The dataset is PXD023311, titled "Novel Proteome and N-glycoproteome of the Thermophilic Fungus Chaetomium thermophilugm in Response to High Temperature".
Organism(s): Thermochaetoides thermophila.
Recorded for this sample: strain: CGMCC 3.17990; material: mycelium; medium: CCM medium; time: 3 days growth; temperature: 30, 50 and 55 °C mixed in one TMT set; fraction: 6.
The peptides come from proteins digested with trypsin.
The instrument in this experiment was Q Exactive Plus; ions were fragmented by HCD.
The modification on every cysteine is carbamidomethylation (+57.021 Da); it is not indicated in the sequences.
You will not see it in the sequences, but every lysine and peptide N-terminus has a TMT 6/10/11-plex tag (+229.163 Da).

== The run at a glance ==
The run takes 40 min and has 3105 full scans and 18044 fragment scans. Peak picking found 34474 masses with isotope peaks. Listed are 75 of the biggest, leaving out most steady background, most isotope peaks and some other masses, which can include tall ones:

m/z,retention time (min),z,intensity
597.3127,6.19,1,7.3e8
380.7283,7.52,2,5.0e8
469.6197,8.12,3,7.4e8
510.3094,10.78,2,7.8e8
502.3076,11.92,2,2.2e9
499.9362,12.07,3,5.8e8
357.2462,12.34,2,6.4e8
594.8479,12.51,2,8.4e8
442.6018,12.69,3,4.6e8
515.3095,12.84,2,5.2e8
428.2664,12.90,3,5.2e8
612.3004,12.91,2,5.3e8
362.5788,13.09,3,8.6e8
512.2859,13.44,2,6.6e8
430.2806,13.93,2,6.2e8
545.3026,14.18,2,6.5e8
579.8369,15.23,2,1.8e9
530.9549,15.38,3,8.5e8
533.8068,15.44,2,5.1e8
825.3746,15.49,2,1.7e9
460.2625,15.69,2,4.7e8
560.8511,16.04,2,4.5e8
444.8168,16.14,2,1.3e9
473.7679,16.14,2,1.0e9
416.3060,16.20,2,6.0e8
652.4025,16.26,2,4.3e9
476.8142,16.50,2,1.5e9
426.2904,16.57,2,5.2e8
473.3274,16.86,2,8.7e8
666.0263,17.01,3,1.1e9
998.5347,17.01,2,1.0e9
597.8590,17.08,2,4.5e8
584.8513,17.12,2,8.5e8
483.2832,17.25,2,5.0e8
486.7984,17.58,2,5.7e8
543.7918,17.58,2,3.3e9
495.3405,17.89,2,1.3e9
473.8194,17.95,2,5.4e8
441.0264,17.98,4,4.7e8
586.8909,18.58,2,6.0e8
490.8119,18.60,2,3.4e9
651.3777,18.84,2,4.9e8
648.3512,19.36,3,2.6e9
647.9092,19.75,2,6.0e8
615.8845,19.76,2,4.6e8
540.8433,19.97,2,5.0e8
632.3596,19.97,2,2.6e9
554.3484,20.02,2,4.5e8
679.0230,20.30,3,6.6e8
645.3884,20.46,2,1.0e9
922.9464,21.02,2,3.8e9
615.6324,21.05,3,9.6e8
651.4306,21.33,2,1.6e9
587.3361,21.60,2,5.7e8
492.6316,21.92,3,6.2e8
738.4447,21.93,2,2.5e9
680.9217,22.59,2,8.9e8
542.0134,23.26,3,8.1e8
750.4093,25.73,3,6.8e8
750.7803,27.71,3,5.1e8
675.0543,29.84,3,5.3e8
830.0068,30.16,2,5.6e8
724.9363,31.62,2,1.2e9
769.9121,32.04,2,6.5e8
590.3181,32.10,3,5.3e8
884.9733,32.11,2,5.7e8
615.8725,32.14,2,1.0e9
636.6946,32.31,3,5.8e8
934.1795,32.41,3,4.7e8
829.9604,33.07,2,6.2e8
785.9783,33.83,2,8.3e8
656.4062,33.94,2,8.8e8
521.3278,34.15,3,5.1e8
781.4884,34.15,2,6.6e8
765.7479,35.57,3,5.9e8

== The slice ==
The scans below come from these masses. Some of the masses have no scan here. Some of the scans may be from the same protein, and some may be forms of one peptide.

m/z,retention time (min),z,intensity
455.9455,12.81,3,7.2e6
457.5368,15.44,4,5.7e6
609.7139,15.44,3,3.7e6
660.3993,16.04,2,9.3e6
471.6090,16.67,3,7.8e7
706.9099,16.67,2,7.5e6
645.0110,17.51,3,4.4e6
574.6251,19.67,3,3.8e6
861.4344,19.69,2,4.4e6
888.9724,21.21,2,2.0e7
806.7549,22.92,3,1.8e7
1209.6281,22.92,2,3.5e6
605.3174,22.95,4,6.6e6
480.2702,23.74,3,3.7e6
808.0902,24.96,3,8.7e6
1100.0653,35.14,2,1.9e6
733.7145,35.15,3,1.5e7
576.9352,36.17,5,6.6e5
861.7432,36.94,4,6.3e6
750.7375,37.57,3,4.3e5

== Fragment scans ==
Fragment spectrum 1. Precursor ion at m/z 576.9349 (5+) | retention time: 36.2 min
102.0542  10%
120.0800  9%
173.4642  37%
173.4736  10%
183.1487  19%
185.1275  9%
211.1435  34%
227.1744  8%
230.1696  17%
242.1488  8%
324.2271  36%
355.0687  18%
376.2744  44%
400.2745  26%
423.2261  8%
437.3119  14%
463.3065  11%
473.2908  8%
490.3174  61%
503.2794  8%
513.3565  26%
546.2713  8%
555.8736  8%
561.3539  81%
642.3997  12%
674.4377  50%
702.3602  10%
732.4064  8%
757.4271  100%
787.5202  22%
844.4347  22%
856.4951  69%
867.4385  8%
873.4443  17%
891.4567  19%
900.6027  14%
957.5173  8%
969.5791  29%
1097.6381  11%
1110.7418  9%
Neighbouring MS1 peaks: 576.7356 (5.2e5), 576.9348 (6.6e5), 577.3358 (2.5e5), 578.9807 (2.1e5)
Labelled peaks:
102.0542,E immonium
183.1487,internal PL-CO
185.1275,internal LA
211.1435,internal PL
227.1744,internal LL
230.1696,intact tag
242.1488,internal LQ
324.2271,internal PLL
376.2744,y1
400.2745,b2
437.3119,internal PLLI
473.2908,y2-NH3
490.3174,y2
513.3565,b3
555.8736,y8++
561.3539,y3
642.3997,b4
674.4377,y4
757.4271,b5
787.5202,y5
856.4951,b6
900.6027,y6
969.5791,b7
1097.6381,b8
1110.7418,y8
Possible identities:
1. AVLEDVLQNSDAEGVPLLILANK picked at isotope +1 (98%)
Protein: Putative ADP-ribosylation factor (CTHT_0027500, G0S756, Chaetomium thermophilum)

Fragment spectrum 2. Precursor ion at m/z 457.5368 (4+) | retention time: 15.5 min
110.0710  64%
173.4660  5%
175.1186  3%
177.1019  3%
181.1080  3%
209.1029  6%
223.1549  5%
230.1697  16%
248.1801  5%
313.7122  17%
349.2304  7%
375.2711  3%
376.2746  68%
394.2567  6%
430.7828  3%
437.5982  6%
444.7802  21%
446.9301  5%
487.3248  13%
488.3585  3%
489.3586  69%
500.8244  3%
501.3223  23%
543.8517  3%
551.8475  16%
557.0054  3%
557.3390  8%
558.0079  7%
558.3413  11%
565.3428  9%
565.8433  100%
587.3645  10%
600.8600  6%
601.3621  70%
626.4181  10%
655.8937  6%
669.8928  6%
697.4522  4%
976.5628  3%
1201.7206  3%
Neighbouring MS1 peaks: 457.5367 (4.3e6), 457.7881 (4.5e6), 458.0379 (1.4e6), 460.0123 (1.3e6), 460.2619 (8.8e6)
Labelled peaks:
110.0710,H immonium
181.1080,internal AH-CO
209.1029,internal AH
230.1697,intact tag
313.7122,y3++
349.2304,y4++
376.2746,y1
394.2567,b3++
444.7802,b4++
446.9301,b8+++
489.3586,y2
501.3223,b5++
565.8433,b6++
601.3621,b7++
626.4181,y3
669.8928,b8++
697.4522,y4
1201.7206,b7
Possible identities:
1. AKETIEAHIK (99%)
Protein: aldehyde dehydrogenase (NAD(+)) (CTHT_0031090, G0S486, Chaetomium thermophilum)

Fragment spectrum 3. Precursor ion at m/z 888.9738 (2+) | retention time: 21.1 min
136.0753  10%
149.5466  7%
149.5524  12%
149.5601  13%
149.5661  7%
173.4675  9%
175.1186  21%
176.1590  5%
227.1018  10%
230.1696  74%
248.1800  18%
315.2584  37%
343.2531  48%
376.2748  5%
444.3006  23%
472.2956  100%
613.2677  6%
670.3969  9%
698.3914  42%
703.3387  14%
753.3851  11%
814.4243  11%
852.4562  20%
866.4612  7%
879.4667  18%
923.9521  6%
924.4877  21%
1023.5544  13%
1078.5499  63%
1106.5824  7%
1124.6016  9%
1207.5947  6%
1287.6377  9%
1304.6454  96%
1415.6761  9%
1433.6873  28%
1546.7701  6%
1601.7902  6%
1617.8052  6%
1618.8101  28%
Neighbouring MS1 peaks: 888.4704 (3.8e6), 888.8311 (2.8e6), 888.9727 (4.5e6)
Labelled peaks:
136.0753,Y immonium
175.1186,y1
227.1018,internal EP
230.1696,intact tag
315.2584,a1
343.2531,b1
444.3006,a2
472.2956,b2
670.3969,a4
698.3914,b4
753.3851,y6
852.4562,y7
879.4667,p-H2O++
924.4877,b6
1023.5544,b7
1078.5499,y9
1106.5824,b8-H2O
1124.6016,b8
1207.5947,y10
1304.6454,y11
1415.6761,y12-H2O
1433.6873,y12
Possible identities:
1. IEPEPEVTYSNLR picked at isotope +1 (99%)
Protein: Glucanase (CTHT_0045780, G0S9G3, Chaetomium thermophilum)

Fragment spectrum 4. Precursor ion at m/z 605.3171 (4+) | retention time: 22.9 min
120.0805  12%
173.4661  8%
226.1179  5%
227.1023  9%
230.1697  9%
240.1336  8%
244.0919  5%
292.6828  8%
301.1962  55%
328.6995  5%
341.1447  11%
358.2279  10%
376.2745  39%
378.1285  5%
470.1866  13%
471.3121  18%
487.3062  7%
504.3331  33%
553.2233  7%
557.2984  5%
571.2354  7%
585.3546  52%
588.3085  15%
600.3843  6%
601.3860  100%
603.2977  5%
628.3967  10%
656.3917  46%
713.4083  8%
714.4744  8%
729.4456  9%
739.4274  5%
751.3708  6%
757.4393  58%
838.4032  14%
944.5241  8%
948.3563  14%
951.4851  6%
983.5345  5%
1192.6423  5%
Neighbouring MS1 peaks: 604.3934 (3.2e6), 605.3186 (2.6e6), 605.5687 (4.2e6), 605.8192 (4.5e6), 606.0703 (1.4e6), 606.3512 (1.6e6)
Labelled peaks:
120.0805,F immonium
226.1179,internal PQ
227.1023,internal PE
230.1697,intact tag
244.0919,internal EN
292.6828,y3-NH3++
301.1962,y3++
341.1447,internal PEN
358.2279,b2
376.2745,y1
378.1285,internal FDD
470.1866,internal PENE
471.3121,b3
487.3062,y2-NH3
504.3331,y2
571.2354,internal PENET
585.3546,b4
588.3085,y8-NH3++
601.3860,y3
628.3967,a5
656.3917,b5
714.4744,y4
729.4456,a6
739.4274,b6-H2O
757.4393,b6
944.5241,y6
983.5345,b8
1192.6423,y8
Possible identities:
1. GAINATPENETFDDLPQK (99%)
Protein: aldehyde dehydrogenase (NAD(+)) (CTHT_0031090, G0S486, Chaetomium thermophilum)

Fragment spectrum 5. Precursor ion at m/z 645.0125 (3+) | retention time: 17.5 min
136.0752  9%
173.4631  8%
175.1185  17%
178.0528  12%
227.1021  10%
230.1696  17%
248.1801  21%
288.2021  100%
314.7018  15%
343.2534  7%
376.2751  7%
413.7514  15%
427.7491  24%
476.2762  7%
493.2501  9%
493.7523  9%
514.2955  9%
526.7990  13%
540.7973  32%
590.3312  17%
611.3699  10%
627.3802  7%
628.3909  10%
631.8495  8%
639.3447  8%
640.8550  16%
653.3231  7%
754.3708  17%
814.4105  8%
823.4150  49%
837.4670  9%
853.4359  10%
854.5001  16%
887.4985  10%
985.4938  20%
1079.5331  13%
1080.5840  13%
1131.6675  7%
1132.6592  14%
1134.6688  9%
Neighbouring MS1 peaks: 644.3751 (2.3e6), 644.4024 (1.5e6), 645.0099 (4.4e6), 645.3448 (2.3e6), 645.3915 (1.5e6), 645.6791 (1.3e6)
Labelled peaks:
136.0752,Y immonium
175.1185,y1
227.1021,internal EP
230.1696,intact tag
288.2021,y2
314.7018,b3++
427.7491,b5++
476.2762,b6++
540.7973,b7++
590.3312,b8++
611.3699,b3-NH3
628.3909,b3
631.8495,b9-H2O++
640.8550,b9++
653.3231,y5
754.3708,y6
814.4105,b12-H2O++
823.4150,b12++
837.4670,b5-NH3
853.4359,y7
1079.5331,y9
1080.5840,b7
Possible identities:
1. RIEPEPEVTYSN[+0.9840]LR (99%)
Protein: Glucanase (CTHT_0045780, G0S9G3, Chaetomium thermophilum)

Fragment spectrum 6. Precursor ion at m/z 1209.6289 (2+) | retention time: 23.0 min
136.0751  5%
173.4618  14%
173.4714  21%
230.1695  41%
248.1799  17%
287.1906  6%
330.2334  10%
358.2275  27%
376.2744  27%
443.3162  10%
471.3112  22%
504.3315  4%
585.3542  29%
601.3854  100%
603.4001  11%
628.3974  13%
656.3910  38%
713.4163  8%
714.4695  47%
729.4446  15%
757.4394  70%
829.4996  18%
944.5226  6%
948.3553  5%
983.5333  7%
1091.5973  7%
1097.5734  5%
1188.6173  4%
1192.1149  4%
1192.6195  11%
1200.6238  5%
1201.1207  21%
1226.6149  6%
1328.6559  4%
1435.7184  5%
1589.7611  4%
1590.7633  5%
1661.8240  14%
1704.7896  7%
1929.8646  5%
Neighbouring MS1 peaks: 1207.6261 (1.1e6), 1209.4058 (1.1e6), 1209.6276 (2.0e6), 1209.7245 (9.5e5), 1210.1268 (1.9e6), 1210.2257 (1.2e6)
Same neutral mass as scan 4, at another charge and at about the same time. The peaks in common include scan 4's b5, b6, b8, y1, y2, y3, y4 and y6.
Labelled peaks:
230.1695,intact tag
287.1906,b1
330.2334,a2
358.2275,b2
376.2744,y1
443.3162,a3
471.3112,b3
504.3315,y2
585.3542,b4
601.3854,y3
628.3974,a5
656.3910,b5
714.4695,y4
729.4446,a6
757.4394,b6
829.4996,y5
944.5226,y6
983.5333,b8
1091.5973,y7
1097.5734,b9
1200.6238,p-H2O++
1201.1207,p-NH3++
1226.6149,b10
1435.7184,y10
1589.7611,b13
1590.7633,b13 isotope
1661.8240,y12
1704.7896,b14
Possible identities:
1. GAINATPENETFDDLPQK (99%)
Protein: aldehyde dehydrogenase (NAD(+)) (CTHT_0031090, G0S486, Chaetomium thermophilum)

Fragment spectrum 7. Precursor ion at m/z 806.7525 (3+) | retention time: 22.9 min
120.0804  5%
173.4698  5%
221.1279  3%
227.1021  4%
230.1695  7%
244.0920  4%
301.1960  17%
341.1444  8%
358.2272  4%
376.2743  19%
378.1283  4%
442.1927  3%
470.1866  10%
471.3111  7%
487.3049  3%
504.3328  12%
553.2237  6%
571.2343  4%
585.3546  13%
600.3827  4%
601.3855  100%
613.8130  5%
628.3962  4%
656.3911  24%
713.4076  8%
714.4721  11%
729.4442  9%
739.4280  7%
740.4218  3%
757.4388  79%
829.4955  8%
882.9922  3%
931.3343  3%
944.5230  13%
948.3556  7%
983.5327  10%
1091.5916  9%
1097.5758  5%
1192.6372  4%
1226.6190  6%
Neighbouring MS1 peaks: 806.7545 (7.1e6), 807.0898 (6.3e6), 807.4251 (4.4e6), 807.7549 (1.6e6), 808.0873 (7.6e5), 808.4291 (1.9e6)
The same neutral mass as scan 4, at another charge and at about the same time. Shared peaks include scan 4's b8, y1, y2, y3, y3++, y4, y6 and y8.
Labelled peaks:
120.0804,F immonium
227.1021,internal PE
230.1695,intact tag
244.0920,internal EN
301.1960,y3++
341.1444,internal PEN
358.2272,b2
376.2743,y1
378.1283,internal FDD
442.1927,internal TPEN
470.1866,internal PENE
471.3111,b3
487.3049,y2-NH3
504.3328,y2
571.2343,internal PENET
585.3546,b4
601.3855,y3
628.3962,a5
656.3911,b5
714.4721,y4
729.4442,a6
739.4280,b6-H2O
757.4388,b6
829.4955,y5
944.5230,y6
983.5327,b8
1091.5916,y7
1097.5758,b9
1192.6372,y8
1226.6190,b10
Possible identities:
1. GAINATPENETFDDLPQK (99%)
Protein: aldehyde dehydrogenase (NAD(+)) (CTHT_0031090, G0S486, Chaetomium thermophilum)

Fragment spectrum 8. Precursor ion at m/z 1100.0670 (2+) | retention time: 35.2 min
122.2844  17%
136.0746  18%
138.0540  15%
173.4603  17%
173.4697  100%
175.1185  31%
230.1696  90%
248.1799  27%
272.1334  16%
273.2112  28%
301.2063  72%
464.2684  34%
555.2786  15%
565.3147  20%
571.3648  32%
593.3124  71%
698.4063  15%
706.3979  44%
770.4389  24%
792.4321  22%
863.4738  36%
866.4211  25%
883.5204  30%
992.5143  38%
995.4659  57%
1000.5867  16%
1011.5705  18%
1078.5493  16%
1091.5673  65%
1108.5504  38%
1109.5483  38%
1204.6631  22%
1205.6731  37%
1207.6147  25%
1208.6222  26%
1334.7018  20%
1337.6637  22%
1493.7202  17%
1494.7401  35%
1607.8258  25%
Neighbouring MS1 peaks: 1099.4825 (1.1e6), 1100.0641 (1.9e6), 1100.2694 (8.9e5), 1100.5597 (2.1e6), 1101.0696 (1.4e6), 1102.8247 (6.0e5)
Labelled peaks:
136.0746,Y immonium
175.1185,y1
230.1696,intact tag
272.1334,y2-NH3
273.2112,a1
301.2063,b1
464.2684,b2
565.3147,a3
593.3124,b3
706.3979,b4
792.4321,y7
863.4738,y8
866.4211,b5
992.5143,y9
995.4659,b6
1091.5673,y10
1108.5504,b7
1109.5483,b7 isotope
1204.6631,y11
1207.6147,b8
1208.6222,b8 isotope
1493.7202,y13
Possible identities:
1. AYELCELVEAGTVFVNR (99%)
Protein: aldehyde dehydrogenase (NAD(+)) (CTHT_0031090, G0S486, Chaetomium thermophilum)

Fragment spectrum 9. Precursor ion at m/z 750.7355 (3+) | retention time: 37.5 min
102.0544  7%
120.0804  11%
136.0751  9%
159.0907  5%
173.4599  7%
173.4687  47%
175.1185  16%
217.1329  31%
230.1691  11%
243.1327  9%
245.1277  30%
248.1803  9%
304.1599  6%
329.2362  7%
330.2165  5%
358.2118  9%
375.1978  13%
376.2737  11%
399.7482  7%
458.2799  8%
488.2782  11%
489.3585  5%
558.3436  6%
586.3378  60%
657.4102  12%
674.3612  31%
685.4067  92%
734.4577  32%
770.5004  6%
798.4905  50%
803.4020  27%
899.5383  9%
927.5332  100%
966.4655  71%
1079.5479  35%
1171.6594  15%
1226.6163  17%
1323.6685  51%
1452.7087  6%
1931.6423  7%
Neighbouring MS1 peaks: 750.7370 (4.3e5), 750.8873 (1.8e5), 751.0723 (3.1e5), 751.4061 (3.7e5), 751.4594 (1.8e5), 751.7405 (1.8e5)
Labelled peaks:
102.0544,E immonium
120.0804,F immonium
136.0751,Y immonium
159.0907,W immonium
175.1185,y1
217.1329,internal PF-CO
230.1691,intact tag
243.1327,internal LE
245.1277,internal PF
304.1599,y2
329.2362,b1
358.2118,internal PFI
375.1978,y3
458.2799,b2
488.2782,y4
558.3436,a3
586.3378,b3
657.4102,a4
674.3612,y5
685.4067,b4
770.5004,a5
798.4905,b5
803.4020,y6
899.5383,a6
927.5332,b6
966.4655,y7
1079.5479,y8
1171.6594,b8
1226.6163,y9
1323.6685,y10
1452.7087,y11
Possible identities:
1. VEQVLEPFIYEWIAER (99%)
Protein: D-2-hydroxyglutarate dehydrogenase, mitochondrial (CTHT_0069840, G0SHF5, Chaetomium thermophilum)

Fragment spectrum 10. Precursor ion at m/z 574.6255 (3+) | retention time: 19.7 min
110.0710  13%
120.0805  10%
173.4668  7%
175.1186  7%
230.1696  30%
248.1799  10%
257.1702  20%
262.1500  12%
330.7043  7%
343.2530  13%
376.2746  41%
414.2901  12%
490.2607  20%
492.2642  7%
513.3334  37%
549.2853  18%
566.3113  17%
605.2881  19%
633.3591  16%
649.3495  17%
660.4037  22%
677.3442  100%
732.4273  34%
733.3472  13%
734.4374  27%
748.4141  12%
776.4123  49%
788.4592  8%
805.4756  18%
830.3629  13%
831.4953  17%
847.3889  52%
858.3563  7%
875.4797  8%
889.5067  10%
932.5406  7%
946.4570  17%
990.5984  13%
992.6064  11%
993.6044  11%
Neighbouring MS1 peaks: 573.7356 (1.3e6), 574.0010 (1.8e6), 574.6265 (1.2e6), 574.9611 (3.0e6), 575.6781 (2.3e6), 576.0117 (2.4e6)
Labelled peaks:
120.0805,F immonium
175.1186,y1
230.1696,intact tag
262.1500,y2
490.2607,y4
492.2642,b2
549.2853,b3
605.2881,y5
649.3495,a4
677.3442,b4
733.3472,y6
748.4141,a5
776.4123,b5
830.3629,y7-NH3
847.3889,y7
875.4797,b6
946.4570,y8
Possible identities:
1. DFGQVVNQDVESR (99%)
Protein: Mannan polymerase II complex ANP1 subunit-like protein (CTHT_0033960, G0S628, Chaetomium thermophilum)

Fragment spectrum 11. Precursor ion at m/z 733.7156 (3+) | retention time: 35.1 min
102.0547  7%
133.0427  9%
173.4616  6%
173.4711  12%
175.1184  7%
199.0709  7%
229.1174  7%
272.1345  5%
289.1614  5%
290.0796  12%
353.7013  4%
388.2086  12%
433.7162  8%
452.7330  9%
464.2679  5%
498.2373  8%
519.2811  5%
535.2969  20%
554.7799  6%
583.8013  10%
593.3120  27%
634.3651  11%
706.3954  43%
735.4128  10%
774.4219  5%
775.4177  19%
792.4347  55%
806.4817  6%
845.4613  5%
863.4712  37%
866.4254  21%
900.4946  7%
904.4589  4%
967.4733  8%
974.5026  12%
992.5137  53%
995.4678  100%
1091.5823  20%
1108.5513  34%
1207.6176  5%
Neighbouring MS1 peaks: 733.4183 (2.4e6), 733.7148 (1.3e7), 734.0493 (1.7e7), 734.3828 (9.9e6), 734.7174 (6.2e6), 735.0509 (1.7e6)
The same neutral mass as scan 8, at another charge and at about the same time. Recurring here: that scan's b6, b7, b8, y1, y7, y8, y9 and y10.
Labelled peaks:
102.0547,E immonium
133.0427,C(cam) immonium
175.1184,y1
229.1174,internal VE
272.1345,y2-NH3
289.1614,y2
290.0796,internal CE
388.2086,y7-NH3++
464.2679,b2
535.2969,y4
593.3120,b3
634.3651,y5
706.3954,b4
735.4128,y6
774.4219,y7-H2O
792.4347,y7
845.4613,y8-H2O
863.4712,y8
866.4254,b5
967.4733,a6
974.5026,y9-H2O
992.5137,y9
995.4678,b6
1091.5823,y10
1108.5513,b7
1207.6176,b8
Possible identities:
1. AYELCELVEAGTVFVNR (99%)
Protein: aldehyde dehydrogenase (NAD(+)) (CTHT_0031090, G0S486, Chaetomium thermophilum)

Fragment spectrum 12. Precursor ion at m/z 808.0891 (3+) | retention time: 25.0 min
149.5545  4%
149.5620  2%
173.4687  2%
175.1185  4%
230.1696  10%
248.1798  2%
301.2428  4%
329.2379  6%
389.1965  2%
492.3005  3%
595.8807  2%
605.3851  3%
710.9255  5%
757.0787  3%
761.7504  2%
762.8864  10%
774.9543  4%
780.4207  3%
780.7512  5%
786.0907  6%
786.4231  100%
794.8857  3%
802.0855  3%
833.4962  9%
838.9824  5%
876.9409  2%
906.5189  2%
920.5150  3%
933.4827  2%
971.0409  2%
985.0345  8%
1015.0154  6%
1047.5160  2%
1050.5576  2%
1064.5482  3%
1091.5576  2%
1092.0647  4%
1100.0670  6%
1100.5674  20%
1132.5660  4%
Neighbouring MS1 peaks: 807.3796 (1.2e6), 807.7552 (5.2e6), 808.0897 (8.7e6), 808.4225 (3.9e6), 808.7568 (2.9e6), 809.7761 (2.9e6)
Labelled peaks:
175.1185,y1
230.1696,intact tag
301.2428,a1
329.2379,b1
389.1965,y3-CH4SO
492.3005,b2
595.8807,b6++
605.3851,b3
710.9255,b8++
762.8864,y10-CH4SO++
774.9543,b9++
786.4231,p-CH4SO+++
794.8857,y10++
802.0855,p-NH3+++
833.4962,b5
838.9824,b10++
920.5150,b11++
985.0345,b12++
1050.5576,b13++
Possible identities:
1. VYLLDKTEQQYEMM[+15.9949]R picked at isotope +1 (75%)
2. VYLLDKTEQQYEM[+15.9949]MR picked at isotope +1 (25%)
Protein: Glucanase (CTHT_0045780, G0S9G3, Chaetomium thermophilum)

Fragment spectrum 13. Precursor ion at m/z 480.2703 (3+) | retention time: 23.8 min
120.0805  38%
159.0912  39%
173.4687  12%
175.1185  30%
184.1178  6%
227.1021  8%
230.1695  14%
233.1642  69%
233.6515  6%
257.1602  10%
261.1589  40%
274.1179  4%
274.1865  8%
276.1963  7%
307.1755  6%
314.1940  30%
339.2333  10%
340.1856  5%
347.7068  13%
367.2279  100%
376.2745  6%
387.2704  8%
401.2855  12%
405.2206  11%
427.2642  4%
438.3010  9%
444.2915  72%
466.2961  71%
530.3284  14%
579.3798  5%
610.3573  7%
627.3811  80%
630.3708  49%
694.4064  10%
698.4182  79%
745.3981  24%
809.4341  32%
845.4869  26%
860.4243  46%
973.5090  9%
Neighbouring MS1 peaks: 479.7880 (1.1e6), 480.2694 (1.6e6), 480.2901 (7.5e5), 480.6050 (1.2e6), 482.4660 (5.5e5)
Labelled peaks:
159.0912,W immonium
175.1185,y1
184.1178,b1++
230.1695,intact tag
233.6515,b2++
257.1602,y2-NH3
274.1865,y2
307.1755,y5-NH3++
339.2333,a1
347.7068,b4++
367.2279,b1
387.2704,y3
405.2206,b5++
427.2642,y4-NH3
438.3010,a2
444.2915,y4
466.2961,b2
579.3798,b3
630.3708,y5
694.4064,b4
745.3981,y6
809.4341,b5
860.4243,y7
973.5090,y8
Possible identities:
1. HVLDDWGLVR (99%)
Protein: histone acetyltransferase (CTHT_0050310, G0SCV1, Chaetomium thermophilum)

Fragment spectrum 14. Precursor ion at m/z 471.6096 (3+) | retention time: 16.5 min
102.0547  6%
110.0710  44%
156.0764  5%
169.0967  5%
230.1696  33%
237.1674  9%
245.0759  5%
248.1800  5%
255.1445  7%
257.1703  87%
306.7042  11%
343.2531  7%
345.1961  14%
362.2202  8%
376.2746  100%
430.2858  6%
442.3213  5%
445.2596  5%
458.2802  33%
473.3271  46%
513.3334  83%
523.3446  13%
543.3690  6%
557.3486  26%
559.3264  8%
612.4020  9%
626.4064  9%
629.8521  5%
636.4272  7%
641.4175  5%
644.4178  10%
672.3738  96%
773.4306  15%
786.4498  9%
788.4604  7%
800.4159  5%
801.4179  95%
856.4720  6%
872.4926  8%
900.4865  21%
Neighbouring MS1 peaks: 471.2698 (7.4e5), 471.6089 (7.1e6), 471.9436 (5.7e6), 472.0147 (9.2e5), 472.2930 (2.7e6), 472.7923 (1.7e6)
Labelled peaks:
102.0547,E immonium
110.0710,H immonium
230.1696,intact tag
245.0759,internal DE
257.1703,y2++
306.7042,y3++
345.1961,b1
362.2202,y4-H2O++
376.2746,y1
430.2858,a2
458.2802,b2
513.3334,y2
557.3486,b3
612.4020,y3
672.3738,b4
801.4179,b5
856.4720,y5
872.4926,a6
900.4865,b6
Possible identities:
1. DLVDEVHK (99%)
Protein: alpha-amylase (CTHT_0020660, G0S3D9, Chaetomium thermophilum)

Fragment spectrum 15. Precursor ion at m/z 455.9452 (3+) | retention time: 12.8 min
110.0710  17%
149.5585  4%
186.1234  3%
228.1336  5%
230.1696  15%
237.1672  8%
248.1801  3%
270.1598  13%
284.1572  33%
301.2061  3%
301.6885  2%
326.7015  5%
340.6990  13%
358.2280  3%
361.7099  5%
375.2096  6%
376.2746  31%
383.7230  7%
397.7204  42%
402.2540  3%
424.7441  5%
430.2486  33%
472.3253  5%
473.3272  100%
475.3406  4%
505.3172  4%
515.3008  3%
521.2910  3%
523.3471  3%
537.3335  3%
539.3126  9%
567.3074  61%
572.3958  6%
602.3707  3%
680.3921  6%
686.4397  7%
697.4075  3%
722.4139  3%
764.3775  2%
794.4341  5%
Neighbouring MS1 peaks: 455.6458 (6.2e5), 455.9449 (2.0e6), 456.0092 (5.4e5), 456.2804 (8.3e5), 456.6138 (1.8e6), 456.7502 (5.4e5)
Labelled peaks:
110.0710,H immonium
228.1336,internal LN
230.1696,intact tag
237.1672,y2++
284.1572,b3++
301.2061,b1
340.6990,b4++
376.2746,y1
397.7204,b5++
402.2540,a2
430.2486,b2
473.3272,y2
539.3126,a3
567.3074,b3
572.3958,y3
680.3921,b4
686.4397,y4
794.4341,b5
Possible identities:
1. AEHLNVPK (99%)
Protein: DNA polymerase (CTHT_0028750, G0S7T5, Chaetomium thermophilum)

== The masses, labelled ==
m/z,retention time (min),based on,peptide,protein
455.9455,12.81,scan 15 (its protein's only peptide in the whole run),AEHLNVPK,DNA polymerase (G0S7T5) (rests on one peptide)
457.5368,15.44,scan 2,AKETIEAHIK,aldehyde dehydrogenase (NAD(+)) (G0S486)
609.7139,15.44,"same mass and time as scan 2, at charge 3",AKETIEAHIK,aldehyde dehydrogenase (NAD(+)) (G0S486)
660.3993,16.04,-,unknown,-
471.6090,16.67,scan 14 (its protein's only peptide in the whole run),DLVDEVHK,alpha-amylase (G0S3D9) (rests on one peptide)
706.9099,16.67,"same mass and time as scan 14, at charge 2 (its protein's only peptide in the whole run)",DLVDEVHK,alpha-amylase (G0S3D9) (rests on one peptide)
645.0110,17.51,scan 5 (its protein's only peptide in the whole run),RIEPEPEVTYSN[+0.9840]LR,Glucanase (G0S9G3) (rests on one peptide)
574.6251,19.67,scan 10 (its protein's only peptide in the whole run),DFGQVVNQDVESR,Mannan polymerase II complex ANP1 subunit-like protein (G0S628) (rests on one peptide)
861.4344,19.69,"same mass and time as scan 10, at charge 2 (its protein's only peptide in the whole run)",DFGQVVNQDVESR,Mannan polymerase II complex ANP1 subunit-like protein (G0S628) (rests on one peptide)
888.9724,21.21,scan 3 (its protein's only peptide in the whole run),IEPEPEVTYSNLR picked at isotope +1,Glucanase (G0S9G3) (rests on one peptide)
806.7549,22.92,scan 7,GAINATPENETFDDLPQK,aldehyde dehydrogenase (NAD(+)) (G0S486)
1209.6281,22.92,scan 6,GAINATPENETFDDLPQK,aldehyde dehydrogenase (NAD(+)) (G0S486)
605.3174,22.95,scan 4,GAINATPENETFDDLPQK,aldehyde dehydrogenase (NAD(+)) (G0S486)
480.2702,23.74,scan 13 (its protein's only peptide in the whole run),HVLDDWGLVR,histone acetyltransferase (G0SCV1) (rests on one peptide)
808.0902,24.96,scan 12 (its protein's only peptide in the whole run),VYLLDKTEQQYEMM[+15.9949]R picked at isotope +1 (site uncertain),Glucanase (G0S9G3) (rests on one peptide)
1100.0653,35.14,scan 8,AYELCELVEAGTVFVNR,aldehyde dehydrogenase (NAD(+)) (G0S486)
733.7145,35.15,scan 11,AYELCELVEAGTVFVNR,aldehyde dehydrogenase (NAD(+)) (G0S486)
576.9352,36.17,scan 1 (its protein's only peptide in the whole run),AVLEDVLQNSDAEGVPLLILANK picked at isotope +1,Putative ADP-ribosylation factor (G0S756) (rests on one peptide)
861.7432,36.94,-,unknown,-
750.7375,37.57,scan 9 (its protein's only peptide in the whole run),VEQVLEPFIYEWIAER,"D-2-hydroxyglutarate dehydrogenase, mitochondrial (G0SHF5) (rests on one peptide)"

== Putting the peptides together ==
- Scans 2, 4, 6, 7, 8 and 11: 3 peptides of aldehyde dehydrogenase (NAD(+)) (CTHT_0031090, G0S486, Chaetomium thermophilum). These scans cover residues 313-322, 328-345 and 407-423 of its 466 residues.
- Scans 3, 5 and 12: 3 peptides of Glucanase (CTHT_0045780, G0S9G3, Chaetomium thermophilum). These scans cover residues 123-137 and 392-405 of its 425 residues.